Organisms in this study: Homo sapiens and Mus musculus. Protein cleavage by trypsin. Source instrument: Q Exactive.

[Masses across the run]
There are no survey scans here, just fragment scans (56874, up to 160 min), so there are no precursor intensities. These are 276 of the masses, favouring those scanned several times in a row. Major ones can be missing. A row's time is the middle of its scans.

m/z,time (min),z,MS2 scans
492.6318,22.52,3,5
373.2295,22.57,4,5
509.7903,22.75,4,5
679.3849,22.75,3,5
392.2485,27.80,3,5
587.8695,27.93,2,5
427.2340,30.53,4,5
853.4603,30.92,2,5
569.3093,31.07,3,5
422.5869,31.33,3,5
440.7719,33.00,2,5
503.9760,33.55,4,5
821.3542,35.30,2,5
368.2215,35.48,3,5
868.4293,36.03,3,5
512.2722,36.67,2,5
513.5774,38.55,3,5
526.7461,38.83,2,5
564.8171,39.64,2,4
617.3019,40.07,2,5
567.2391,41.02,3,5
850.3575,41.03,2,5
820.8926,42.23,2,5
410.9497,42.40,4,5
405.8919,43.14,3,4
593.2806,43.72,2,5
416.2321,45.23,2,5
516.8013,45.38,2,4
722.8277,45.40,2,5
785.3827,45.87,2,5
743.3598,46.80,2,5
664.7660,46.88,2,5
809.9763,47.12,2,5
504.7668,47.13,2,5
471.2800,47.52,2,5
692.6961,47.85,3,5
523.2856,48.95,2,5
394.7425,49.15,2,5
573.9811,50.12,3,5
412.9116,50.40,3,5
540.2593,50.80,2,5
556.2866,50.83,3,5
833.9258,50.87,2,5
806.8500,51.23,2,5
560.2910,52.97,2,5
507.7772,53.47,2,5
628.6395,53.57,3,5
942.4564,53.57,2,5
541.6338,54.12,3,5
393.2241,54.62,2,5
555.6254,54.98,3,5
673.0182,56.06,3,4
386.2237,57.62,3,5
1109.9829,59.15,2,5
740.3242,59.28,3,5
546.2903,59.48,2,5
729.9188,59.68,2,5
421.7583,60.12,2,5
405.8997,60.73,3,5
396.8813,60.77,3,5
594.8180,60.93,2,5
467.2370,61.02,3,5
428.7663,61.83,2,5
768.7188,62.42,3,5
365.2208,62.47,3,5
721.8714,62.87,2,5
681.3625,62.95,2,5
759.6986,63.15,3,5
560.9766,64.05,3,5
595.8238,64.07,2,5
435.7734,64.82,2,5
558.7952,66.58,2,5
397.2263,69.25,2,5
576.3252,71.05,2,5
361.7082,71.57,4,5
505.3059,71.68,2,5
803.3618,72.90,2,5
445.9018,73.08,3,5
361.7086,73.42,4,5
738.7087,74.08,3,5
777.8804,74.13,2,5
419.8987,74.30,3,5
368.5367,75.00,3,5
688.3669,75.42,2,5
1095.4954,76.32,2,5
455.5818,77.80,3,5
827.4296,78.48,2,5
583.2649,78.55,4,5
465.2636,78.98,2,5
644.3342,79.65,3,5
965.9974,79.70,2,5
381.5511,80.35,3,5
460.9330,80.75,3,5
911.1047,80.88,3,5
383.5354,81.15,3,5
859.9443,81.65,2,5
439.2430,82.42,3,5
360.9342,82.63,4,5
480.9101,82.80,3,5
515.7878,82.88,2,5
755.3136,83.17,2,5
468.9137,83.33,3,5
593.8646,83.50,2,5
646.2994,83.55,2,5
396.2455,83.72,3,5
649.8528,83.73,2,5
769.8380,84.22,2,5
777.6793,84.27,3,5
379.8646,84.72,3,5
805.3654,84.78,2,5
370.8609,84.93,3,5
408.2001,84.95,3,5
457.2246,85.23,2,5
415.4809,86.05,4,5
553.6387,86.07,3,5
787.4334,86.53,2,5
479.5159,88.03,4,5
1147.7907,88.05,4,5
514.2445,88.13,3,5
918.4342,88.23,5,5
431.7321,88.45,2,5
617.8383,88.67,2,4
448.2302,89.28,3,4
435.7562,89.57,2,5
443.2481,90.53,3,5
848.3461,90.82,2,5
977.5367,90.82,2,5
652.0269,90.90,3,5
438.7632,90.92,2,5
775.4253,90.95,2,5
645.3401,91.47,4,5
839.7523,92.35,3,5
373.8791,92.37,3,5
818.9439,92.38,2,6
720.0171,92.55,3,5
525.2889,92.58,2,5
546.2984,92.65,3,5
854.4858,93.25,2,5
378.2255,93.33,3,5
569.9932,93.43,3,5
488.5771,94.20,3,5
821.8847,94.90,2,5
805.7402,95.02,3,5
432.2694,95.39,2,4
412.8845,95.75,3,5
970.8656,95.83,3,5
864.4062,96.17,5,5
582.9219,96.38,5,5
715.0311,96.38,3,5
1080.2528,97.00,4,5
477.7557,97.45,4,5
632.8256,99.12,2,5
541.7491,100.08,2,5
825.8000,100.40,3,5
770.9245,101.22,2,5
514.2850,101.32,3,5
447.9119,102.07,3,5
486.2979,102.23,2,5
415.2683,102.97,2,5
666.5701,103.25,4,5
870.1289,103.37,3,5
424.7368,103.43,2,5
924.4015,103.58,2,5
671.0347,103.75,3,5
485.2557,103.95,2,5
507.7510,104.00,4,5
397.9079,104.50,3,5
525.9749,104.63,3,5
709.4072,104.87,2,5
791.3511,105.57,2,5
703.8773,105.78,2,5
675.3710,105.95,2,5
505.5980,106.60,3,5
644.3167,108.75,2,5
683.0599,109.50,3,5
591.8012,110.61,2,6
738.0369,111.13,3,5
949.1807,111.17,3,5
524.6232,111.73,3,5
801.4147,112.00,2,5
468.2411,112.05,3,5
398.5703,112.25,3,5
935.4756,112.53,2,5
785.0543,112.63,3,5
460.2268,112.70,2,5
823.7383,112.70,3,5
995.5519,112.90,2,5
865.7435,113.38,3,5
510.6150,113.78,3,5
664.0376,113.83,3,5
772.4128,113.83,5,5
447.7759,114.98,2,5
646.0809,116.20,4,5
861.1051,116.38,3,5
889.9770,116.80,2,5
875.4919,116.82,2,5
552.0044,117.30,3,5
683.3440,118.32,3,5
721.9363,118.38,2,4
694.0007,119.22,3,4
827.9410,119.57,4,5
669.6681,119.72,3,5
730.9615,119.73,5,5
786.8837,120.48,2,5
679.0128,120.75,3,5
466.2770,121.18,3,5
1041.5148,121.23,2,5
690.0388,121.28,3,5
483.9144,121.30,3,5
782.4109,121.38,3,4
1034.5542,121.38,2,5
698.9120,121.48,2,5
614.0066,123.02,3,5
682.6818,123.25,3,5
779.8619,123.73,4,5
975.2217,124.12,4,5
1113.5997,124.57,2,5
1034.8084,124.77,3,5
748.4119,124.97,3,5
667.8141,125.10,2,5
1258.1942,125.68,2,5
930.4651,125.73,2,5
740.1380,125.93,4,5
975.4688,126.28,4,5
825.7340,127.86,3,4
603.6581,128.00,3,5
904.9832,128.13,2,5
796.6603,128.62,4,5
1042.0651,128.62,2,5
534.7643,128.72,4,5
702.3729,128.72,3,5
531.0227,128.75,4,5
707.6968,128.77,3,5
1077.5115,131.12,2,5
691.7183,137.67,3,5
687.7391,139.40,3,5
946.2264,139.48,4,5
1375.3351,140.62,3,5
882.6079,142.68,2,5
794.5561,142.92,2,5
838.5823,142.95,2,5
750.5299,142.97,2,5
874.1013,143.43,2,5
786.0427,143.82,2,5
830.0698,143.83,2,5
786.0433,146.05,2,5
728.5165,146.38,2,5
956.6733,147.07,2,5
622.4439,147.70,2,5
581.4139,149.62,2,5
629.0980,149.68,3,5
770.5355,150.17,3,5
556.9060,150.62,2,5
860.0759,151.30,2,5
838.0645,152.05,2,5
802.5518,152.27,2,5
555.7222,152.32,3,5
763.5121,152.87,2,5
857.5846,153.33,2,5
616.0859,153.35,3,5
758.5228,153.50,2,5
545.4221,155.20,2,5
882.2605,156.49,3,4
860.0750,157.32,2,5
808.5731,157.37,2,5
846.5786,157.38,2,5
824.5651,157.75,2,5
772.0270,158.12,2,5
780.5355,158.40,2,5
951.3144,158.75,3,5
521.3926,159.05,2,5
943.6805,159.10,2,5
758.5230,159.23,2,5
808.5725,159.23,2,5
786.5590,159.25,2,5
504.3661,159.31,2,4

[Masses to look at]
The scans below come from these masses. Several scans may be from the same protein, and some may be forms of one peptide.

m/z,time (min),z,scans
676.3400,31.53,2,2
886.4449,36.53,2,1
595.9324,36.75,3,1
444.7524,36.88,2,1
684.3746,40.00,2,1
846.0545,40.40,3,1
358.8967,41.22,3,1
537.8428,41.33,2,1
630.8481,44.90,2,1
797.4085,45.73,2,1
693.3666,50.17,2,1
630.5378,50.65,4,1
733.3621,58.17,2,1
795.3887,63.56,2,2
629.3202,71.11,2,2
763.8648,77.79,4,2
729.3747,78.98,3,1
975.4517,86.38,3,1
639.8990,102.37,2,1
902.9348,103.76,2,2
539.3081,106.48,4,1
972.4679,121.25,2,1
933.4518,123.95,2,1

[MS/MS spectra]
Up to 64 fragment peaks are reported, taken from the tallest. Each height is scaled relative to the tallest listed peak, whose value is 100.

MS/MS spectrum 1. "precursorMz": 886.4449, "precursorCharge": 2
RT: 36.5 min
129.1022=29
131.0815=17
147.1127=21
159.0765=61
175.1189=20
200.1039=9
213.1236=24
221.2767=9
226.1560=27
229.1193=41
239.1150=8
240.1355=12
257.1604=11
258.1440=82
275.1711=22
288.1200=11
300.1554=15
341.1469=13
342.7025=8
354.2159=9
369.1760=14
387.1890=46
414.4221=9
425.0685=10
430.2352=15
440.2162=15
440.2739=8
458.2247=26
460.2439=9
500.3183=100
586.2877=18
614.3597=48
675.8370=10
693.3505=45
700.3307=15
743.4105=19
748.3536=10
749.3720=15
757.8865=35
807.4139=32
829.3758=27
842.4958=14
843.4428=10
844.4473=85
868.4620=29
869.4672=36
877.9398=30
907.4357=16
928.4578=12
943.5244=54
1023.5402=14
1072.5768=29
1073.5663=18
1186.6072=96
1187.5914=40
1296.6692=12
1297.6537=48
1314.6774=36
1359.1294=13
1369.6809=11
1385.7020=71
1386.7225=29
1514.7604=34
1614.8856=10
Fragment ions: y1 = 147.1127; y2 = 275.1711; y4 = 500.3183; y5 = 614.3597; y6 = 743.4105; y7 = 844.4473; y8 = 943.5244; y9 = 1072.5768; y10 = 1186.6072; y11 = 1314.6774; y12 = 1385.7020; y12^2+ = 693.3505; y13 = 1514.7604; y13^2+ = 757.8865; y14^2+ = 807.4139; b2 = 159.0765; b3 = 258.1440; b4 = 387.1890; b5 = 458.2247; b6 = 586.2877; b7 = 700.3307; b8 = 829.3758; b14^2+ = 749.3720; y1-H2O = 129.1022; y2-H2O = 257.1604; y11-H2O = 1296.6692; y11-NH3 = 1297.6537; b3-H2O = 240.1355; b4-H2O = 369.1760; b5-H2O = 440.2162; a2 = 131.0815; prec-NH3^2+ = 877.9398; internal-AQ = 200.1039; internal-PK = 226.1560; internal-VE = 229.1193; internal-AVE = 300.1554; internal-ENP = 341.1469; internal-PKQ = 354.2159
Peptide call: SAVEAQNEVTENPKQK
Estimated confidence: 0.99
Close rivals: none close
From: Leucine-rich repeat flightless-interacting protein 1 (LRRFIP1, Q32MZ4)

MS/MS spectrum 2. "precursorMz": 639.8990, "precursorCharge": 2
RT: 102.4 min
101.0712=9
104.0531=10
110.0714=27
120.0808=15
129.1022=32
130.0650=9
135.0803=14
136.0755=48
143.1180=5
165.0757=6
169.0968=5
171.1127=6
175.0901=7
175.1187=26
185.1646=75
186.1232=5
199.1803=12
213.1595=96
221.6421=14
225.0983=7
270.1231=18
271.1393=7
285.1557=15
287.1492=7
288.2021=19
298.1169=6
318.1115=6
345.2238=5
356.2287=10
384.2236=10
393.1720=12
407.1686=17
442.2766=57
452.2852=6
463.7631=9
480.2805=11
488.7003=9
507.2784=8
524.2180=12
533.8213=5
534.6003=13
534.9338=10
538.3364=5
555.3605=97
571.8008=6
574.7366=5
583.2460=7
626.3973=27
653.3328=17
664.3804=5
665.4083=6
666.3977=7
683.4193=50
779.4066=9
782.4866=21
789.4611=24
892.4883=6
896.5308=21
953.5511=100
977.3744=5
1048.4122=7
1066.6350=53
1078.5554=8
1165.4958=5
Fragment ions: y1 = 175.1187; y2 = 288.2021; y5 = 555.3605; y6 = 683.4193; y7 = 782.4866; y8 = 896.5308; y9 = 953.5511; y10 = 1066.6350; y10^2+ = 533.8213; b2 = 213.1595; y5-NH3 = 538.3364; y6-NH3 = 666.3977; b5-NH3 = 480.2805; a2 = 185.1646; internal-IG-CO = 143.1180; internal-IG = 171.1127; internal-GNV = 271.1393; internal-IGN = 285.1557; internal-IGNV = 384.2236; imm Q = 101.0712
Peptide call: VLIGNVQPGILR
Estimated confidence: 0.99
Close rivals: none close
From: Centrosome-associated protein 350 (CEP350, Q5VT06)
Likely interfering peptide: MADALDNYVIR (2+, m/z 640.82): b3 = 318.1115; y5 = 664.3804; y6 = 779.4066; y7 = 892.4883; y9 = 1078.5554

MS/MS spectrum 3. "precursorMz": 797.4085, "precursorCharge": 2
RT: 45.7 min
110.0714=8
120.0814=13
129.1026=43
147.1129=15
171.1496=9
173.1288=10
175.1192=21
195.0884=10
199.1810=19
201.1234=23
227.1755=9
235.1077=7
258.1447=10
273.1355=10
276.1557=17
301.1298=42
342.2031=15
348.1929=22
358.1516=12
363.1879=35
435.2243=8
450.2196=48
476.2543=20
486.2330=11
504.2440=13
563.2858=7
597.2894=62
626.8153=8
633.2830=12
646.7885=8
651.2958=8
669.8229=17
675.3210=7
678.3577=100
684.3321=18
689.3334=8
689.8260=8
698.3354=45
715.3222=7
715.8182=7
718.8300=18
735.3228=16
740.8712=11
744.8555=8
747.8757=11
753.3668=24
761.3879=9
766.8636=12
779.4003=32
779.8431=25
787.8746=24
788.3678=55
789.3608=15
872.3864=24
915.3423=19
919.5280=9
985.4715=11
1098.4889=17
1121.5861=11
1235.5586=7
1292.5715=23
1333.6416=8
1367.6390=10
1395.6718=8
Fragment ions: y1 = 147.1129; y9 = 919.5280; y11 = 1121.5861; y12^2+ = 626.8153; y13 = 1367.6390; y13^2+ = 684.3321; y14^2+ = 740.8712; b2 = 227.1755; b3 = 342.2031; y1-H2O = 129.1026; y13-H2O^2+ = 675.3210; a2 = 199.1810
Peptide call: ILDMSDGKVGESSKK
Estimated confidence: 0.90
Close rivals: none close
From: Centrosome-associated protein 350 (CEP350, Q5VT06)

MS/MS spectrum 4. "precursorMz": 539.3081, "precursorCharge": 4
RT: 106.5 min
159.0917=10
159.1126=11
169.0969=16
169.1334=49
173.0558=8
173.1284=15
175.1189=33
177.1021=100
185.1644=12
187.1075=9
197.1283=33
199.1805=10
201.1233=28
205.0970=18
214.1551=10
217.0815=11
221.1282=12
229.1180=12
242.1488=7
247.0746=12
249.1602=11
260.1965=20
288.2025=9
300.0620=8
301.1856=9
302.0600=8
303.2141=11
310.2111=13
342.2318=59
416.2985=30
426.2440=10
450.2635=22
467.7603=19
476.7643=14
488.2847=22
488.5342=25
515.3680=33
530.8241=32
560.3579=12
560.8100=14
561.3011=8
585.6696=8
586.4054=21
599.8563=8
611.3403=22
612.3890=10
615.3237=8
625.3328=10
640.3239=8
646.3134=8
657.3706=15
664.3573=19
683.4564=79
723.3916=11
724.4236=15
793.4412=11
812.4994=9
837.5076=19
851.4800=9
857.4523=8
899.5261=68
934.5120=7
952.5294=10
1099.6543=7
Fragment ions: y1 = 175.1189; y2 = 303.2141; y3 = 416.2985; y4 = 515.3680; y5 = 586.4054; y6 = 683.4564; y6^2+ = 342.2318; y7 = 812.4994; y8 = 899.5261; y10 = 1099.6543; y17^4+ = 488.2847; b2 = 205.0970; a2 = 177.1021; internal-VS-CO = 159.1126; internal-PA = 169.0969; internal-PV-CO = 169.1334; internal-TV-CO = 173.1284; internal-VS = 187.1075; internal-PV = 197.1283; internal-TV = 201.1233; internal-SE = 217.0815; internal-PVL = 310.2111; internal-PVLLH = 560.3579; y17^4+ iso1 = 488.5342
Peptide call: GFPVLLHYQTVSEPAVIKR
Estimated confidence: 0.99
Close rivals: none close
From: HBS1-like protein (HBS1L, Q9Y450)

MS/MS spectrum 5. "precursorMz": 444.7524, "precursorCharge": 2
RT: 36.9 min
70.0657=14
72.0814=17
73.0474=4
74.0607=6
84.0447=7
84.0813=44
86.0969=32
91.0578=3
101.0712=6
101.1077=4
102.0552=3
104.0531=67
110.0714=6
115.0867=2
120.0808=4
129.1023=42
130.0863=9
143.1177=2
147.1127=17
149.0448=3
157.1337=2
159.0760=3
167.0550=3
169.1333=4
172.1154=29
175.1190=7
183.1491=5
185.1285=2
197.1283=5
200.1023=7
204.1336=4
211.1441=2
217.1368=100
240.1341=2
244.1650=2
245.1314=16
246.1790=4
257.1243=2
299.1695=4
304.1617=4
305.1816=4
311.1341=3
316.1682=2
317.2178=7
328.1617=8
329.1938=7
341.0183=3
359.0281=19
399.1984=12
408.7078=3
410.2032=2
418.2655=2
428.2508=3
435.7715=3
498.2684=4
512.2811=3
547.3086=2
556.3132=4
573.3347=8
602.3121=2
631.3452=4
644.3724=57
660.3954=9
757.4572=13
Fragment ions: y1 = 147.1127; y2 = 246.1790; y3 = 317.2178; y5 = 573.3347; y6 = 644.3724; y7 = 757.4572; b2 = 245.1314; b3 = 316.1682; y1-H2O = 129.1023; y1-NH3 = 130.0863; y4-NH3 = 428.2508; y5-NH3 = 556.3132; a2 = 217.1368; internal-LA-CO = 157.1337; internal-LA = 185.1285; internal-AQ = 200.1023; internal-QQ = 257.1243; internal-QAV = 299.1695; internal-AQQ = 328.1617; internal-AQQA = 399.1984; imm V = 72.0814; imm Q-NH3 = 84.0447; imm K-NH3 = 84.0813; imm L/I = 86.0969; imm Q = 101.0712; imm K = 101.1077; imm M = 104.0531
Peptide call: MLAQQAVK
Estimated confidence: 0.99
Close rivals: none close
From: Dolichyl-diphosphooligosaccharide--protein glycosyltransferase subunit 2 (RPN2, P04844)

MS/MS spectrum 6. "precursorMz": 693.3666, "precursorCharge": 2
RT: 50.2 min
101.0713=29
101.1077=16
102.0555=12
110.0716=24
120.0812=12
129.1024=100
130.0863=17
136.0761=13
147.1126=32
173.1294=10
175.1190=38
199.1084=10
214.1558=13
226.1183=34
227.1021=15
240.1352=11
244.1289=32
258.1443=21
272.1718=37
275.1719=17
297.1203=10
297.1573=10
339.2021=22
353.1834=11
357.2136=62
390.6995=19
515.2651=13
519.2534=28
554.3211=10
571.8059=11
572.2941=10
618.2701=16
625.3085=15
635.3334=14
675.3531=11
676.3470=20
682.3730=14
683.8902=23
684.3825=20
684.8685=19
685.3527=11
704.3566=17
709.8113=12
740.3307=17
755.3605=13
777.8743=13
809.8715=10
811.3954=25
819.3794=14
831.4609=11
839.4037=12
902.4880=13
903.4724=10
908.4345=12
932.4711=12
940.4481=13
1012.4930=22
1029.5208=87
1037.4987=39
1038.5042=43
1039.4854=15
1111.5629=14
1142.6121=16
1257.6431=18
Fragment ions: y1 = 147.1126; y2 = 275.1719; y6 = 704.3566; y7 = 819.3794; y8 = 932.4711; y9 = 1029.5208; y9^2+ = 515.2651; y10 = 1142.6121; y10^2+ = 571.8059; y11 = 1257.6431; b2 = 244.1289; b3 = 357.2136; b6 = 682.3730; b9 = 1012.4930; b10 = 1111.5629; y1-H2O = 129.1024; y1-NH3 = 130.0863; y2-NH3 = 258.1443; b2-H2O = 226.1183; b2-NH3 = 227.1021; b3-H2O = 339.2021; a1 = 101.1077; imm Q = 101.0713; imm E = 102.0555
Peptide call: KDLPLDSENVQK
Estimated confidence: 0.99
Close rivals: none close
From: Centrosome-associated protein 350 (CEP350, Q5VT06)

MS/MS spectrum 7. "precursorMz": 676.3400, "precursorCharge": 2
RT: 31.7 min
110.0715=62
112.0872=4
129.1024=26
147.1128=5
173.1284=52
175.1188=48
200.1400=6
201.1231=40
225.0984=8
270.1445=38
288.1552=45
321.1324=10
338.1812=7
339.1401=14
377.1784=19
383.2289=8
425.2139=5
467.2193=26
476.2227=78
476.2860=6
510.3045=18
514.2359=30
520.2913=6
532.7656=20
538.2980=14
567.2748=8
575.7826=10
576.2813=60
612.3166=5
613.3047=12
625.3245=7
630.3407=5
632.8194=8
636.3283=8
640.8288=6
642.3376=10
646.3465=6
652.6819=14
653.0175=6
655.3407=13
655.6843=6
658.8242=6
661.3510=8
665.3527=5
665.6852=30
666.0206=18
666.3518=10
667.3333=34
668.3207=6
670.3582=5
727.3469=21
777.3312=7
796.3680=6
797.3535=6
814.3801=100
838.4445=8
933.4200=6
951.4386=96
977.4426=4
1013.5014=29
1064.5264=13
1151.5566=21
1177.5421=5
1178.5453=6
Fragment ions: y1 = 175.1188; y3 = 377.1784; y4 = 514.2359; y5 = 613.3047; y6 = 727.3469; y7 = 814.3801; y8 = 951.4386; y8^2+ = 476.2227; y9 = 1064.5264; y9^2+ = 532.7656; y10 = 1151.5566; y10^2+ = 576.2813; y11^2+ = 632.8194; b2 = 201.1231; b3 = 288.1552; b5 = 538.2980; b6 = 625.3245; b8 = 838.4445; y7-H2O = 796.3680; y7-NH3 = 797.3535; y8-H2O = 933.4200; y8-H2O^2+ = 467.2193; y10-H2O^2+ = 567.2748; b3-H2O = 270.1445; b4-H2O = 383.2289; b5-H2O = 520.2913; a2 = 173.1284; a5 = 510.3045; prec-H2O^2+ = 667.3333; internal-HS = 225.0984; internal-HSN-H2O = 321.1324; internal-SIH = 338.1812; internal-HSN = 339.1401; internal-SIHS = 425.2139; imm H = 110.0715; imm R-NH3 = 112.0872
Peptide call: SLSIHSNVHSDR
Estimated confidence: 0.99
Close rivals: none close
From: Centrosome-associated protein 350 (CEP350, Q5VT06)

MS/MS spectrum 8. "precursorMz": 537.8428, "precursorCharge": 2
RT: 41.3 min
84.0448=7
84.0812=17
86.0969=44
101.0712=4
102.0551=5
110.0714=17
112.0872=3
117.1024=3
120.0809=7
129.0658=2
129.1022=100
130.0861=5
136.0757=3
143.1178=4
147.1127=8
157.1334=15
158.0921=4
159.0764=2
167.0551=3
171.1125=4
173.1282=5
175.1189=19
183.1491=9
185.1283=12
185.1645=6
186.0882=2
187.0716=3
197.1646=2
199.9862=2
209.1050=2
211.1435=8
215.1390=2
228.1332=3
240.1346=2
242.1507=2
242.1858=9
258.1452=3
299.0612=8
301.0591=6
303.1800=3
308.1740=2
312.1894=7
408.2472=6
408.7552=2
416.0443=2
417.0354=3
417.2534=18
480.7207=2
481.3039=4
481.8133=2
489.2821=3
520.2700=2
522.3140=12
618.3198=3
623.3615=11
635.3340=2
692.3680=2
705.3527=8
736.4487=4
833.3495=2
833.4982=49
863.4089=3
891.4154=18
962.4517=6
Fragment ions: y1 = 175.1189; y4 = 522.3140; y5 = 623.3615; y6 = 736.4487; y7 = 833.4982; y7^2+ = 417.2534; y8^2+ = 481.3039; b2 = 242.1858; y1-NH3 = 158.0921; y5-H2O^2+ = 303.1800; y7-H2O^2+ = 408.2472; internal-PLT = 312.1894; imm K-NH3 = 84.0812; imm L/I = 86.0969; imm H = 110.0714; imm R-NH3 = 112.0872
Peptide call: IKPLTPLHR
Estimated confidence: 0.99
Close rivals: none close
From: Centrosome-associated protein 350 (CEP350, Q5VT06)
Likely interfering peptide: LAGESESNLR (2+, m/z 538.27): b2 = 185.1283; b3 = 242.1507; y5 = 618.3198; y6 = 705.3527; y8 = 891.4154; y9 = 962.4517

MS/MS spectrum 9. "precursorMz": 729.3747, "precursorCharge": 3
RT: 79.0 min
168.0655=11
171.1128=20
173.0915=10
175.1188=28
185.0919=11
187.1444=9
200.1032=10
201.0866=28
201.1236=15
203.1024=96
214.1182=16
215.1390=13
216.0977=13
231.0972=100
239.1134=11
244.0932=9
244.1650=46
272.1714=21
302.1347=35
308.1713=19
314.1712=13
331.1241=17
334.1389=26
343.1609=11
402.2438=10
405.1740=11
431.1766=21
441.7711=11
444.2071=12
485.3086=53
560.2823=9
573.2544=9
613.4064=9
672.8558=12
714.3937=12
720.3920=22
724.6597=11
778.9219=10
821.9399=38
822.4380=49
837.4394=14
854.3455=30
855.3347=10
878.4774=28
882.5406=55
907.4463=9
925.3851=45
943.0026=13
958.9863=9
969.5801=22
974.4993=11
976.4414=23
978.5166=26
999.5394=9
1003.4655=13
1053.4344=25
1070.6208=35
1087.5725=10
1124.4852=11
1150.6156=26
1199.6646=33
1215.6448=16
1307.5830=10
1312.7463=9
Fragment ions: y4 = 485.3086; y5 = 613.4064; y8 = 882.5406; y8^2+ = 441.7711; y9 = 969.5801; y10 = 1070.6208; y11 = 1199.6646; y12 = 1312.7463; y13^2+ = 714.3937; y15^2+ = 821.9399; y16^2+ = 878.4774; y17^2+ = 943.0026; y18^2+ = 978.5166; b2 = 231.0972; b3 = 302.1347; b4 = 431.1766; a2 = 203.1024; internal-TA = 173.0915; internal-SP = 185.0919; internal-EA = 201.0866; internal-LS = 201.1236; internal-SQ = 216.0977; internal-QD = 244.0932; internal-AEL = 314.1712; internal-SQD = 331.1241; internal-LSQD = 444.2071; y15^2+ iso1 = 822.4380
Peptide call: TEAELSQDLETSPTAKPQIK
Estimated confidence: 0.99
Close rivals: none close
From: Centrosome-associated protein 350 (CEP350, Q5VT06)

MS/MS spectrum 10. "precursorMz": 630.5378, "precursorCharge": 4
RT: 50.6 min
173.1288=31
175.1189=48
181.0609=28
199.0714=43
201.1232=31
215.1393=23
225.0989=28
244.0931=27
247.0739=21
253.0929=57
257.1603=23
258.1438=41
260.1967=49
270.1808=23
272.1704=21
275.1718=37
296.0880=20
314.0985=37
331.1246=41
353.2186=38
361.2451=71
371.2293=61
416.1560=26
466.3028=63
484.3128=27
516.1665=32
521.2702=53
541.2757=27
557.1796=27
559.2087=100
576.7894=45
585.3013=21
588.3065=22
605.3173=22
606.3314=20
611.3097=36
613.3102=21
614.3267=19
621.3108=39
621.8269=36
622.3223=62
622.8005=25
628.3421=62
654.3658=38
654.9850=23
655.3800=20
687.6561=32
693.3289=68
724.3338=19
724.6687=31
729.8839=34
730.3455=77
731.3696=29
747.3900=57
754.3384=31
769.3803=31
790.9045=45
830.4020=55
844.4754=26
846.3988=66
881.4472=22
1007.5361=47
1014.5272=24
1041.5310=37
Fragment ions: y2 = 275.1718; y4 = 541.2757; y5 = 654.3658; y6 = 769.3803; y9 = 1041.5310; y9^2+ = 521.2702; y10^2+ = 585.3013; y13^2+ = 747.3900; y14^2+ = 790.9045; y16^3+ = 611.3097; y17^3+ = 654.9850; y18^3+ = 693.3289; b2 = 199.0714; b3 = 314.0985; b5 = 557.1796; y2-H2O = 257.1603; y2-NH3 = 258.1438; y10-NH3^2+ = 576.7894; b2-H2O = 181.0609; b3-H2O = 296.0880; internal-SDQ = 331.1246
Peptide call: (-17.03)-QSDQDMNHSPNIQSGKDIHEQK
Estimated confidence: 0.99
Close rivals: none close
From: Centrosome-associated protein 350 (CEP350, Q5VT06)

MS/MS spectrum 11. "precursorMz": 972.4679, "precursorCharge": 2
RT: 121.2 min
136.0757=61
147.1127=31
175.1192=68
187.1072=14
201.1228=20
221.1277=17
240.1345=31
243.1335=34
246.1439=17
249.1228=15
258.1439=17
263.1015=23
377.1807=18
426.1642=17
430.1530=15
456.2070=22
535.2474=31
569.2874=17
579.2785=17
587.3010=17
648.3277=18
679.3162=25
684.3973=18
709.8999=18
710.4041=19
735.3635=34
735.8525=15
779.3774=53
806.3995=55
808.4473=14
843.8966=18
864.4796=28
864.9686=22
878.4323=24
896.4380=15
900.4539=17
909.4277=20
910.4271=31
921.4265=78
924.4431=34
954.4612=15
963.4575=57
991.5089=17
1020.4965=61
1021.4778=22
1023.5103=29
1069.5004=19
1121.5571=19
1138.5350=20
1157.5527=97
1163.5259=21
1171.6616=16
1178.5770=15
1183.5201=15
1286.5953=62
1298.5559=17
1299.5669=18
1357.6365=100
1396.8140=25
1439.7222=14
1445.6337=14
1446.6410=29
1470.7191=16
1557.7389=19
Fragment ions: y1 = 175.1192; y5 = 535.2474; y6 = 648.3277; y7 = 735.3635; y8 = 806.3995; y9 = 921.4265; y10 = 1020.4965; y11 = 1157.5527; y11^2+ = 579.2785; y12 = 1286.5953; y13 = 1357.6365; y13^2+ = 679.3162; y14 = 1470.7191; y14^2+ = 735.8525; y15 = 1557.7389; y15^2+ = 779.3774; y16^2+ = 843.8966; y17^2+ = 900.4539; b3 = 258.1439; b6 = 587.3010; b9 = 924.4431; b10 = 1023.5103; b11 = 1138.5350; b3-H2O = 240.1345; b5-H2O = 456.2070; b6-H2O = 569.2874; prec-H2O^2+ = 963.4575; internal-SL = 201.1228; internal-LE = 243.1335
Peptide call: GSLESIAEHVDASLSGSER
Estimated confidence: 0.99
Close rivals: none close
From: Centrosome-associated protein 350 (CEP350, Q5VT06)

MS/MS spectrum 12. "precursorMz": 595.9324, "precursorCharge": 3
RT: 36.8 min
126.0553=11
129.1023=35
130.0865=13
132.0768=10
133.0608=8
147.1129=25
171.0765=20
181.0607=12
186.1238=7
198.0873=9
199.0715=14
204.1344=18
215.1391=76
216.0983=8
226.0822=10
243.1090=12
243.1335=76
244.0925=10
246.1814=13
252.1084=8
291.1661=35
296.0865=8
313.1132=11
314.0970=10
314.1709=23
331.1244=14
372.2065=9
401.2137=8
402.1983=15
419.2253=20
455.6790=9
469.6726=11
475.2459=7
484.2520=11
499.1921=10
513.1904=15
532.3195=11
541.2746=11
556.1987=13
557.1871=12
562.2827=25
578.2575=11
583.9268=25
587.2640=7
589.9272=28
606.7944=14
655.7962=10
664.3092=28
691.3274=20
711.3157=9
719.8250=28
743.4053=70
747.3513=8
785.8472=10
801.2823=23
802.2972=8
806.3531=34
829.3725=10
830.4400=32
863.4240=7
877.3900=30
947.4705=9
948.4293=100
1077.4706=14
Fragment ions: y1 = 147.1129; y2 = 204.1344; y3 = 291.1661; y4 = 419.2253; y7 = 743.4053; y7^2+ = 372.2065; y8 = 830.4400; y9^2+ = 484.2520; y10^2+ = 541.2746; y11^2+ = 606.7944; y12^2+ = 664.3092; y14^2+ = 785.8472; y15^2+ = 829.3725; b2 = 216.0983; b3 = 331.1244; y1-H2O = 129.1023; y1-NH3 = 130.0865; y2-H2O = 186.1238; y4-H2O = 401.2137; y4-NH3 = 402.1983; y9-H2O^2+ = 475.2459; y12-NH3^2+ = 655.7962; y13-NH3^2+ = 719.8250; b2-H2O = 198.0873; b2-NH3 = 199.0715; b3-H2O = 313.1132; b3-NH3 = 314.0970; b5-H2O = 556.1987; b5-NH3 = 557.1871; b7-H2O = 801.2823; b8-H2O^2+ = 469.6726; b9-H2O^2+ = 513.1904; prec-H2O^3+ = 589.9272; internal-DQ = 244.0925; internal-NH = 252.1084
Peptide call: QSDQDMNHSPNIQSGK
Estimated confidence: 0.99
Close rivals: none close
From: Centrosome-associated protein 350 (CEP350, Q5VT06)

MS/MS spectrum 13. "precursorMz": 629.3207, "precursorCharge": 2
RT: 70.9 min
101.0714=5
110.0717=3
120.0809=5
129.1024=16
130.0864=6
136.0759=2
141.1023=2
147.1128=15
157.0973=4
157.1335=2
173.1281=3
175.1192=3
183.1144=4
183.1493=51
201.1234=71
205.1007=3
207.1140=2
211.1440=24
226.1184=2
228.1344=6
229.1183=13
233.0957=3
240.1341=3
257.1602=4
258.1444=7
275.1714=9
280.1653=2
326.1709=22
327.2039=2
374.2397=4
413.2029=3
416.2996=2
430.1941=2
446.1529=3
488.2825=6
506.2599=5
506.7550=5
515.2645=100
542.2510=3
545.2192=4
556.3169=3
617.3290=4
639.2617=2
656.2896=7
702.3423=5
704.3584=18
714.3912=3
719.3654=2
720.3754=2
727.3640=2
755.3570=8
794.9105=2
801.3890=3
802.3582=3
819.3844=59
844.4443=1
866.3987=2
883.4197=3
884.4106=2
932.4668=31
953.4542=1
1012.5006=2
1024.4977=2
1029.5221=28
Compared with scan 6, the neutral mass is about 128.09 Da lighter. Recurring here: that scan's y1, y2, y6, y7, y8, y9 and y9^2+. Moved by the same mass: that scan's b3 to 229.1183 (b2 here).
Fragment ions: y1 = 147.1128; y2 = 275.1714; y3 = 374.2397; y4 = 488.2825; y5 = 617.3290; y6 = 704.3584; y7 = 819.3844; y8 = 932.4668; y9 = 1029.5221; y9^2+ = 515.2645; b2 = 229.1183; b3 = 326.1709; y1-H2O = 129.1024; y1-NH3 = 130.0864; y2-H2O = 257.1602; y2-NH3 = 258.1444; y7-NH3 = 802.3582; y9-NH3 = 1012.5006; y9-H2O^2+ = 506.2599; y9-NH3^2+ = 506.7550; a2 = 201.1234; internal-LP-CO = 183.1493; internal-LP = 211.1440; internal-VQ = 228.1344; internal-PLDS = 413.2029; internal-SENV = 430.1941; internal-DSEN = 446.1529; internal-PLDSEN = 656.2896; imm Q = 101.0714
Peptide call: DLPLDSENVQK
Estimated confidence: 0.99
Close rivals: none close
From: Centrosome-associated protein 350 (CEP350, Q5VT06)

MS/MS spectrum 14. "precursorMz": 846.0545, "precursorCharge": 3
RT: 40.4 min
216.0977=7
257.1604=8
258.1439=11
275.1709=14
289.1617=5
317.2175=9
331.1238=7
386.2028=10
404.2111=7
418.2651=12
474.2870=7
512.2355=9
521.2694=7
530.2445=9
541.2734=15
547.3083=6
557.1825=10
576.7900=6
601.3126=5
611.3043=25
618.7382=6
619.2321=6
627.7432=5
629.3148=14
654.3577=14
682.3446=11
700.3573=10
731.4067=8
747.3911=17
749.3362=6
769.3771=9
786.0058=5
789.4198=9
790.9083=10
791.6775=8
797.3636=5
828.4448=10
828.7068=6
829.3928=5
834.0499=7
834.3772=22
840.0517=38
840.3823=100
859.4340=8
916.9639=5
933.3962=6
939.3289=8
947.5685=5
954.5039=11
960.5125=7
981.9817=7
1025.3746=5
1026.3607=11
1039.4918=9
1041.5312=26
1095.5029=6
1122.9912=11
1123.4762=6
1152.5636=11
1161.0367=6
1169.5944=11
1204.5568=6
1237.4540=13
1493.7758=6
Compared with scan 10, this peptide measures about 17.02 Da heavier. The peaks in common include that scan's y2, y4, y5, y6, y9, y9^2+, y13^2+ and y14^2+. Moved by the same mass: that scan's b2 to 216.0977, b3 to 331.1238.
Fragment ions: y2 = 275.1709; y3 = 404.2111; y4 = 541.2734; y5 = 654.3577; y6 = 769.3771; y8 = 954.5039; y9 = 1041.5312; y9^2+ = 521.2694; y10 = 1169.5944; y13 = 1493.7758; y13^2+ = 747.3911; y14^2+ = 790.9083; y15^2+ = 859.4340; y17^2+ = 981.9817; y18^2+ = 1039.4918; y20^2+ = 1161.0367; y21^2+ = 1204.5568; b2 = 216.0977; b3 = 331.1238; b11^2+ = 627.7432; y2-H2O = 257.1604; y2-NH3 = 258.1439; y3-H2O = 386.2028; y10-NH3 = 1152.5636; y10-NH3^2+ = 576.7900; b5-NH3 = 557.1825; b8-NH3 = 939.3289; b9-H2O = 1025.3746; b9-NH3 = 1026.3607; b11-NH3 = 1237.4540; b11-H2O^2+ = 618.7382; b11-NH3^2+ = 619.2321; b17-NH3^2+ = 933.3962; b20-NH3^2+ = 1122.9912; prec-H2O^3+ = 840.0517; prec-NH3^3+ = 840.3823
Peptide call: QSDQDMNHSPNIQSGKDIHEQK
Estimated confidence: 0.99
Close rivals: none close
From: Centrosome-associated protein 350 (CEP350, Q5VT06)

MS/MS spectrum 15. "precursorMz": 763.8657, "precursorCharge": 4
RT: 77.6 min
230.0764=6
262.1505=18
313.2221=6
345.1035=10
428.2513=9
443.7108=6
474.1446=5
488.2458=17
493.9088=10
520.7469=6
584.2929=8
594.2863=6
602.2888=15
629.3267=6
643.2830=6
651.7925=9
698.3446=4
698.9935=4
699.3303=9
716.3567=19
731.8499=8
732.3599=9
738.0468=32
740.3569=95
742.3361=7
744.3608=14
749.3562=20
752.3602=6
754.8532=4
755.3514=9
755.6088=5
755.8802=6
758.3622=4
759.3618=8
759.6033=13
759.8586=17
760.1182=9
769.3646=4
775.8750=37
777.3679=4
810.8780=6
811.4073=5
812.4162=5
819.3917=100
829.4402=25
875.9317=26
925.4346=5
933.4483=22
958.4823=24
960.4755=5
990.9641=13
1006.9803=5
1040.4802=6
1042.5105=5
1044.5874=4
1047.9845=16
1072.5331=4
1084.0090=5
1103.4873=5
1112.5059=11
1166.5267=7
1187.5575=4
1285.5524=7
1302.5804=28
Fragment ions: y2 = 262.1505; y4 = 488.2458; y5 = 602.2888; y6 = 749.3562; y7^2+ = 443.7108; y9 = 1040.4802; y9^2+ = 520.7469; y13^2+ = 740.3569; y13^3+ = 493.9088; y14^2+ = 775.8750; y15^2+ = 819.3917; y16^2+ = 875.9317; y16^3+ = 584.2929; y17^2+ = 933.4483; y18^2+ = 990.9641; y19^2+ = 1047.9845; y19^3+ = 698.9935; y20^2+ = 1112.5059; b3 = 313.2221; b4 = 428.2513; b6 = 629.3267; b7 = 716.3567; b8 = 829.4402; b9 = 958.4823; b10 = 1072.5331; b11 = 1187.5575; b11^2+ = 594.2863; b12 = 1302.5804; b12^2+ = 651.7925; b19^2+ = 1006.9803; b21^2+ = 1084.0090; y8-H2O = 925.4346; y13-NH3^2+ = 731.8499; y15-NH3^2+ = 810.8780; y20-H2O^2+ = 1103.4873; b7-H2O = 698.3446; b7-NH3 = 699.3303; b8-NH3 = 812.4162; b12-NH3 = 1285.5524; b12-NH3^2+ = 643.2830; prec-H2O^4+ = 759.3618; prec-NH3^4+ = 759.6033; internal-ND = 230.0764; internal-NDD = 345.1035; internal-ENDD = 474.1446; prec-NH3^4+ iso1 = 759.8586
Peptide call: KALDSNSLENDDLSAPGREPGHFNPESR
Estimated confidence: 0.99
Close rivals: none close
From: Leucine-rich repeat flightless-interacting protein 1 (LRRFIP1, Q32MZ4)

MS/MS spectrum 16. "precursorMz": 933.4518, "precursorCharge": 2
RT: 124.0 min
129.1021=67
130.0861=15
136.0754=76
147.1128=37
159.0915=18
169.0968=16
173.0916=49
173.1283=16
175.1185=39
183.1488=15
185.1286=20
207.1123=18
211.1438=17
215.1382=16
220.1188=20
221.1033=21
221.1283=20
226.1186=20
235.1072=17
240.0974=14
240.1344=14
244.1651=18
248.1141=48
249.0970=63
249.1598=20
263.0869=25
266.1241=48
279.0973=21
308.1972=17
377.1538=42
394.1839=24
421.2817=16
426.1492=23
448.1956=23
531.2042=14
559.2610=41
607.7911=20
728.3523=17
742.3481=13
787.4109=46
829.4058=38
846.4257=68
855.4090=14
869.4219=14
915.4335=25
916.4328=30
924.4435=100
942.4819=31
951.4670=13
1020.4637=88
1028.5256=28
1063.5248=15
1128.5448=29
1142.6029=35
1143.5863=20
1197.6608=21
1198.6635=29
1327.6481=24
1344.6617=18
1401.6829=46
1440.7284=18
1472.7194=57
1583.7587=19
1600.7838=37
Fragment ions: y1 = 175.1185; y6 = 728.3523; y7 = 829.4058; y8 = 942.4819; y10 = 1142.6029; y12 = 1344.6617; y13 = 1401.6829; y14 = 1472.7194; y15 = 1600.7838; y16^2+ = 869.4219; b2 = 266.1241; b3 = 394.1839; y12-NH3 = 1327.6481; y15-NH3 = 1583.7587; b2-H2O = 248.1141; b2-NH3 = 249.0970; b3-NH3 = 377.1538; b4-NH3 = 448.1956; b10-NH3 = 1020.4637; prec-H2O^2+ = 924.4435; internal-LT = 215.1382
Peptide call: QHQAGSDSLLTGMAFFR
Estimated confidence: 0.99
Close rivals: none close
From: CCR4-NOT transcription complex subunit 8 (CNOT8, Q9UFF9)

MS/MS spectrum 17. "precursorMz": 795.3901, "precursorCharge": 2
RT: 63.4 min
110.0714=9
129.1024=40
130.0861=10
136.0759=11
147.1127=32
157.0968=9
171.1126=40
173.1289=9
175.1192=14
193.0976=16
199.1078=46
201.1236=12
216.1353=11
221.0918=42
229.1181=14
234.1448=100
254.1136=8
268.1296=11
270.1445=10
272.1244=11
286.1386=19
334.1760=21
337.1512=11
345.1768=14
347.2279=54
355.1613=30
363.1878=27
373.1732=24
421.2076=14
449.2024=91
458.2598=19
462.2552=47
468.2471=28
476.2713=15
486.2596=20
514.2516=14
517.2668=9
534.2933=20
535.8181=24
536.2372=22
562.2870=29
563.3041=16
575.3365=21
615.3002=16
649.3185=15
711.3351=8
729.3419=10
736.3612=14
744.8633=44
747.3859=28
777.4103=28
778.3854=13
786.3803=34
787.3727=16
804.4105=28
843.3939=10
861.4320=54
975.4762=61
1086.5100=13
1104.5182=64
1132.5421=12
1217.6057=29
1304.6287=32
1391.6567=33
Fragment ions: y1 = 147.1127; y9 = 975.4762; y10 = 1104.5182; y11 = 1217.6057; b3 = 373.1732; b4 = 486.2596; b5 = 615.3002; y1-H2O = 129.1024; y1-NH3 = 130.0861; y10-H2O = 1086.5100; b3-H2O = 355.1613; b4-H2O = 468.2471; a2 = 216.1353; a3 = 345.1768; a4 = 458.2598; prec-H2O^2+ = 786.3803
Peptide call: KDEIEGWSNSSLPK
Estimated confidence: 0.90
Close rivals: none close
From: Nesprin-1 (Syne1, Q6ZWR6, Mus musculus)

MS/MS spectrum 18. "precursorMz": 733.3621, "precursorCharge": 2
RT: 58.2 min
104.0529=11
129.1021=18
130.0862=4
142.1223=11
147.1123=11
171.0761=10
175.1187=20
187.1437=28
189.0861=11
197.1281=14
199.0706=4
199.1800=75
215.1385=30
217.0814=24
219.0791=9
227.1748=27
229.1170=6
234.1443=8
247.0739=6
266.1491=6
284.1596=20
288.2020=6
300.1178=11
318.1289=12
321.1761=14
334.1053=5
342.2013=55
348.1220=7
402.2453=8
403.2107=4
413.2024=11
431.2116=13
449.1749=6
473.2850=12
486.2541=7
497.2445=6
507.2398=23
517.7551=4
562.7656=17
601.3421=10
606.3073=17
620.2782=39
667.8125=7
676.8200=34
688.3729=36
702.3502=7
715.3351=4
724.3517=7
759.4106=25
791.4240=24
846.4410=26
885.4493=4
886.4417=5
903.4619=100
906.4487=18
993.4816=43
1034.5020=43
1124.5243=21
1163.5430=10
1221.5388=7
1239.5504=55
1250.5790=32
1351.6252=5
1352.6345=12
Relative to scan 3, this peptide measures about 128.09 Da lighter. Recurring here: scan 3's b2, b3 and y1. Shifted by that mass, divided by the ion's charge: scan 3's y9 to 791.4240 (y8 here), y11 to 993.4816 (y10 here), y12^2+ to 562.7656 (y11^2+ here), y13 to 1239.5504 (y12 here), y13^2+ to 620.2782 (y12^2+ here).
Fragment ions: y1 = 147.1123; y2 = 234.1443; y3 = 321.1761; y5 = 507.2398; y6 = 606.3073; y8 = 791.4240; y9 = 906.4487; y10 = 993.4816; y10^2+ = 497.2445; y11 = 1124.5243; y11^2+ = 562.7656; y12 = 1239.5504; y12^2+ = 620.2782; y13 = 1352.6345; y13^2+ = 676.8200; b2 = 227.1748; b3 = 342.2013; y1-H2O = 129.1021; y1-NH3 = 130.0862; y12-H2O = 1221.5388; y13-H2O^2+ = 667.8125; a2 = 199.1800; prec-H2O^2+ = 724.3517; internal-ES-CO = 189.0861; internal-ES-H2O = 199.0706; internal-ES = 217.0814; internal-MS = 219.0791; internal-LD = 229.1170; internal-DM = 247.0739; internal-DMS = 334.1053; imm M = 104.0529
Peptide call: ILDMSDGKVGESSK
Estimated confidence: 0.99
Close rivals: none close
From: Centrosome-associated protein 350 (CEP350, Q5VT06)
Likely interfering peptide: ITSEMGSASQANIR (2+, m/z 732.86): y1 = 175.1187; b2 = 215.1385; y2 = 288.2020; y3 = 402.2453; b4 = 431.2116; y4 = 473.2850; y5 = 601.3421; y6 = 688.3729; y7 = 759.4106; y8 = 846.4410; y9 = 903.4619; y10 = 1034.5020; y11 = 1163.5430; y12 = 1250.5790; y13 = 1351.6252

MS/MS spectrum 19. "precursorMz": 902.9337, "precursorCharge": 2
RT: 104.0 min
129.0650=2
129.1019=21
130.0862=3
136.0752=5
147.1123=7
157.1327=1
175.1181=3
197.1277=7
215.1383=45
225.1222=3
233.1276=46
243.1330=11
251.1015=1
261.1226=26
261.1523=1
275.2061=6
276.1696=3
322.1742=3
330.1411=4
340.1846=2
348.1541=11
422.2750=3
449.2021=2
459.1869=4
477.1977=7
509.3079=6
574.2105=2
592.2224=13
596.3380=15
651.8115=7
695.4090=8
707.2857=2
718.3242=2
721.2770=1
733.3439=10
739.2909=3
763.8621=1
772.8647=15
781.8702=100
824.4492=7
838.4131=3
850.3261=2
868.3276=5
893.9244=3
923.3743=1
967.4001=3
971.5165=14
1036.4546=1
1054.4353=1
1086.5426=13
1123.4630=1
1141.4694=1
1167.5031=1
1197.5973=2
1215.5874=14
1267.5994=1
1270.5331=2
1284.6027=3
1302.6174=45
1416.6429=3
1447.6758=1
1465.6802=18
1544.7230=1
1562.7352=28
Fragment ions: y1 = 147.1123; y2 = 275.2061; y3 = 422.2750; y4 = 509.3079; y5 = 596.3380; y6 = 695.4090; y7 = 824.4492; y8 = 971.5165; y9 = 1086.5426; y10 = 1215.5874; y11 = 1302.6174; y11^2+ = 651.8115; y12 = 1465.6802; y12^2+ = 733.3439; y13 = 1562.7352; y13^2+ = 781.8702; y14^2+ = 838.4131; b2 = 243.1330; b3 = 340.1846; y1-H2O = 129.1019; y1-NH3 = 130.0862; y11-H2O = 1284.6027; y12-H2O = 1447.6758; y13-H2O = 1544.7230; y13-H2O^2+ = 772.8647; b2-H2O = 225.1222; b3-H2O = 322.1742; a2 = 215.1383; prec-H2O^2+ = 893.9244; internal-PY-CO = 233.1276; internal-YS = 251.1015; internal-PY = 261.1226; internal-FK = 276.1696; internal-PYS-H2O = 330.1411; internal-PYS = 348.1541; internal-PYSE = 477.1977; internal-PYSED = 592.2224; internal-PYSEDF = 739.2909; imm Y = 136.0752
Peptide call: EIPYSEDFEVSSFKK
Estimated confidence: 0.99
Close rivals: none close
From: Centrosome-associated protein 350 (CEP350, Q5VT06)

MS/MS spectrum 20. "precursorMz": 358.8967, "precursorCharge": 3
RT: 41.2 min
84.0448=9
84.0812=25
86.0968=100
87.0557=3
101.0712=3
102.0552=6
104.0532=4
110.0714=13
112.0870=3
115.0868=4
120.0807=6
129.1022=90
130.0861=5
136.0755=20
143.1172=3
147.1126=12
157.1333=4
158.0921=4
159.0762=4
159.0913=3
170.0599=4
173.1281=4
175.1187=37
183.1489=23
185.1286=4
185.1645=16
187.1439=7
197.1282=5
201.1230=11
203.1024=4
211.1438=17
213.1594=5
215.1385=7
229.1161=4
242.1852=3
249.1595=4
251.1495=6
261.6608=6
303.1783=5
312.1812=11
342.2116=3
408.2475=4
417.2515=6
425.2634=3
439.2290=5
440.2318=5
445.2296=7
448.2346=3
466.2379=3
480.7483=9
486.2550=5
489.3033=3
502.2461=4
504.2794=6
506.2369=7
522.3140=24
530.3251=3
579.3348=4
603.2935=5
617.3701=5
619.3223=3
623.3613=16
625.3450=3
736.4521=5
Same neutral mass as scan 8, at another charge and at about the same time. Shared peaks include that scan's b2, y1, y4, y5, y6 and y7^2+.
Fragment ions: y1 = 175.1187; y2 = 312.1812; y3 = 425.2634; y4 = 522.3140; y4^2+ = 261.6608; y5 = 623.3613; y6 = 736.4521; y7^2+ = 417.2515; b2 = 242.1852; y1-NH3 = 158.0921; y5-H2O^2+ = 303.1783; y7-H2O^2+ = 408.2475; imm K-NH3 = 84.0812; imm L/I = 86.0968; imm H = 110.0714; imm R-NH3 = 112.0870
Peptide call: IKPLTPLHR
Estimated confidence: 0.99
Close rivals: none close
From: Centrosome-associated protein 350 (CEP350, Q5VT06)

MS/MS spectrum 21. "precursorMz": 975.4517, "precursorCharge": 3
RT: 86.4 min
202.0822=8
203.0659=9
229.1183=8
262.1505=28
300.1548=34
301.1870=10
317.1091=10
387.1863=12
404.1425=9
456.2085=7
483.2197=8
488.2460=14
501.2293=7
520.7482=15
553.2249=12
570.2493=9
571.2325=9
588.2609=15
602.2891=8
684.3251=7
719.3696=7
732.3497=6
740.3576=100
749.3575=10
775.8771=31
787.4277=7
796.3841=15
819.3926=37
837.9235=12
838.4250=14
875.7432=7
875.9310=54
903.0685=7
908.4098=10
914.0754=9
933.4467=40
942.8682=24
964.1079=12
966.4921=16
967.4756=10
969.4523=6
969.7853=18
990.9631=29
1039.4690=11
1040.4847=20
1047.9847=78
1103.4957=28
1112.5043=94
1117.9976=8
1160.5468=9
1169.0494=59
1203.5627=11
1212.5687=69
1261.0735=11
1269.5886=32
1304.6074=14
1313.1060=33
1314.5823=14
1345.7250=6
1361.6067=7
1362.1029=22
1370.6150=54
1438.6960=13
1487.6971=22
Against scan 15, this peptide measures about 128.10 Da lighter. The peaks in common include scan 15's y13^2+, y14^2+, y15^2+, y16^2+, y17^2+, y18^2+, y19^2+ and y20^2+. Shifted by that mass: scan 15's b4 to 300.1548 (b3 here), b6 to 501.2293 (b5 here), b7 to 588.2609 (b6 here).
Fragment ions: y2 = 262.1505; y4 = 488.2460; y5 = 602.2891; y6 = 749.3575; y9 = 1040.4847; y9^2+ = 520.7482; y13^2+ = 740.3576; y14^2+ = 775.8771; y15^2+ = 819.3926; y16^2+ = 875.9310; y17^2+ = 933.4467; y18^2+ = 990.9631; y19^2+ = 1047.9847; y20^2+ = 1112.5043; y21^2+ = 1169.0494; y22^2+ = 1212.5687; y23^2+ = 1269.5886; y24^2+ = 1313.1060; y25^2+ = 1370.6150; y25^3+ = 914.0754; b3 = 300.1548; b4 = 387.1863; b5 = 501.2293; b6 = 588.2609; y19-NH3^2+ = 1039.4690; y20-H2O^2+ = 1103.4957; y22-H2O^2+ = 1203.5627; y23-NH3^2+ = 1261.0735; y25-H2O^2+ = 1361.6067; y25-NH3^2+ = 1362.1029; b5-H2O = 483.2197; b6-H2O = 570.2493; b6-NH3 = 571.2325; b7-NH3 = 684.3251; prec-H2O^3+ = 969.4523; prec-NH3^3+ = 969.7853; internal-SN = 202.0822; internal-DS = 203.0659; internal-LD = 229.1183; internal-DSN = 317.1091; internal-DSNS = 404.1425
Peptide call: ALDSNSLENDDLSAPGREPGHFNPESR
Estimated confidence: 0.99
Close rivals: none close
From: Leucine-rich repeat flightless-interacting protein 1 (LRRFIP1, Q32MZ4)

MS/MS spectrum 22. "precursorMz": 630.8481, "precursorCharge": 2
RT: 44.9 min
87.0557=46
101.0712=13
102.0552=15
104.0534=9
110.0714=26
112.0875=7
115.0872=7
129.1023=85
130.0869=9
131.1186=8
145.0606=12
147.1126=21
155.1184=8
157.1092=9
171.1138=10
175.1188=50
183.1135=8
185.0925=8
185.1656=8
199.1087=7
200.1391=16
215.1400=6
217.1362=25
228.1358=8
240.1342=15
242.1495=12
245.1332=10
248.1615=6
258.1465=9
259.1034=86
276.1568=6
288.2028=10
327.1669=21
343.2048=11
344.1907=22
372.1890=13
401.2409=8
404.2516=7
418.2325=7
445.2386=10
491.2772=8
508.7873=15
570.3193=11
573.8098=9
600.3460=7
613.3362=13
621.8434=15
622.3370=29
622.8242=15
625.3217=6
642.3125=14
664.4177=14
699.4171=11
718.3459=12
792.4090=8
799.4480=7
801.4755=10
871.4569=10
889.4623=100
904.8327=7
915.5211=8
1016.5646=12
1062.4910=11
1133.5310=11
Fragment ions: y1 = 175.1188; y5 = 664.4177; y6 = 801.4755; y6^2+ = 401.2409; y7 = 915.5211; y8 = 1016.5646; y8^2+ = 508.7873; b2 = 245.1332; y1-H2O = 157.1092; a2 = 217.1362; prec-H2O^2+ = 621.8434; prec-NH3^2+ = 622.3370; imm N = 87.0557; imm M = 104.0534; imm H = 110.0714; imm R-NH3 = 112.0875
Peptide call: MLTNHTFIKR
Estimated confidence: 0.99
Close rivals: none close
From: Dual specificity mitogen-activated protein kinase kinase 2 (MAP2K2, P36507)
Likely interfering peptide: SGNIPAGTTVDTK (2+, m/z 630.82): b2 = 145.0606; y1 = 147.1126; y2 = 248.1615; b3 = 259.1034; b4 = 372.1890; y8 = 792.4090; y9 = 889.4623

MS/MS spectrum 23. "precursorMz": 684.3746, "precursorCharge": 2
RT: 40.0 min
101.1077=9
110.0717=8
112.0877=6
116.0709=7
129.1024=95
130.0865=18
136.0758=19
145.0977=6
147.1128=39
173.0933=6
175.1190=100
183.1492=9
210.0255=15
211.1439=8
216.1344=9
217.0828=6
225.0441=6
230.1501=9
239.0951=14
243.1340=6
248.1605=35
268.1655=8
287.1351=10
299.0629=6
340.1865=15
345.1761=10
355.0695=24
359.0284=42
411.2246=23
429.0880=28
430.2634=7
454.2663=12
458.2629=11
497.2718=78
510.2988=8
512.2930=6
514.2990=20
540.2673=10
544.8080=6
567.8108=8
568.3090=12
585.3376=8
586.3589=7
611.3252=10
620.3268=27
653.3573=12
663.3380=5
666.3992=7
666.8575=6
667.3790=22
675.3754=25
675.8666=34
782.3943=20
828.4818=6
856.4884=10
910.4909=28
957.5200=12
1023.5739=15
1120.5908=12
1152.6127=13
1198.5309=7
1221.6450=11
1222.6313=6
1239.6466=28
Fragment ions: y1 = 147.1128; y2 = 248.1605; y3 = 411.2246; y4 = 540.2673; y5 = 653.3573; y6 = 782.3943; y7 = 910.4909; y8 = 1023.5739; y8^2+ = 512.2930; y9 = 1152.6127; y10 = 1239.6466; y10^2+ = 620.3268; b2 = 216.1344; b3 = 345.1761; b4 = 458.2629; b5 = 586.3589; b7 = 828.4818; b8 = 957.5200; b9 = 1120.5908; b10 = 1221.6450; b10^2+ = 611.3252; y1-H2O = 129.1024; y1-NH3 = 130.0865; y2-H2O = 230.1501; y9-H2O^2+ = 567.8108; y10-NH3 = 1222.6313; a1 = 101.1077; a4 = 430.2634; prec-H2O^2+ = 675.3754; prec-NH3^2+ = 675.8666; internal-SE = 217.0828; internal-EI = 243.1340; imm Y = 136.0758
Peptide call: KSEIKEIEYTK
Estimated confidence: 0.99
Close rivals: none close
From: Centrosome-associated protein 350 (CEP350, Q5VT06)

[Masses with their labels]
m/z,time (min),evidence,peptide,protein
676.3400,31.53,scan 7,SLSIHSNVHSDR,CEP350
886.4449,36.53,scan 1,SAVEAQNEVTENPKQK,LRRFIP1
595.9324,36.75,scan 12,QSDQDMNHSPNIQSGK,CEP350
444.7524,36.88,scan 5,MLAQQAVK,RPN2
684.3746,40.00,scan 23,KSEIKEIEYTK,CEP350
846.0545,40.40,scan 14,QSDQDMNHSPNIQSGKDIHEQK,CEP350
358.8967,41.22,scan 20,IKPLTPLHR,CEP350
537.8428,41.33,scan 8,IKPLTPLHR,CEP350
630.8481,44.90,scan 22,MLTNHTFIKR,MAP2K2
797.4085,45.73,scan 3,ILDMSDGKVGESSKK,CEP350
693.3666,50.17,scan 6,KDLPLDSENVQK,CEP350
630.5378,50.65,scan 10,(-17.03)-QSDQDMNHSPNIQSGKDIHEQK,CEP350
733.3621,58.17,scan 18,ILDMSDGKVGESSK,CEP350
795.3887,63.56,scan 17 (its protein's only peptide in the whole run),KDEIEGWSNSSLPK,Syne1 (rests on one peptide)
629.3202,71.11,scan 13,DLPLDSENVQK,CEP350
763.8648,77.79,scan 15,KALDSNSLENDDLSAPGREPGHFNPESR,LRRFIP1
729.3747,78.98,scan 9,TEAELSQDLETSPTAKPQIK,CEP350
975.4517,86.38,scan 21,ALDSNSLENDDLSAPGREPGHFNPESR,LRRFIP1
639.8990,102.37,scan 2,VLIGNVQPGILR,CEP350
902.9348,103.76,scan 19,EIPYSEDFEVSSFKK,CEP350
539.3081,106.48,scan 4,GFPVLLHYQTVSEPAVIKR,HBS1L
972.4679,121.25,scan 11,GSLESIAEHVDASLSGSER,CEP350
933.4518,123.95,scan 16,QHQAGSDSLLTGMAFFR,CNOT8

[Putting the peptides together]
- Scans 1, 15 and 21: 3 peptides of Leucine-rich repeat flightless-interacting protein 1 (LRRFIP1, Q32MZ4). These scans cover residues 618-633 and 762-789 of its 808 residues.
- Scans 2, 3, 6, 7, 8, 9, 10, 11, 12, 13, 14, 18, 19, 20 and 23: 13 peptides of Centrosome-associated protein 350 (CEP350, Q5VT06). These scans cover residues 2104-2123, 2134-2142, 2160-2178, 2241-2265, 2301-2312, 2333-2354, 2372-2386, 2443-2454 and 2503-2514 of its 3117 residues.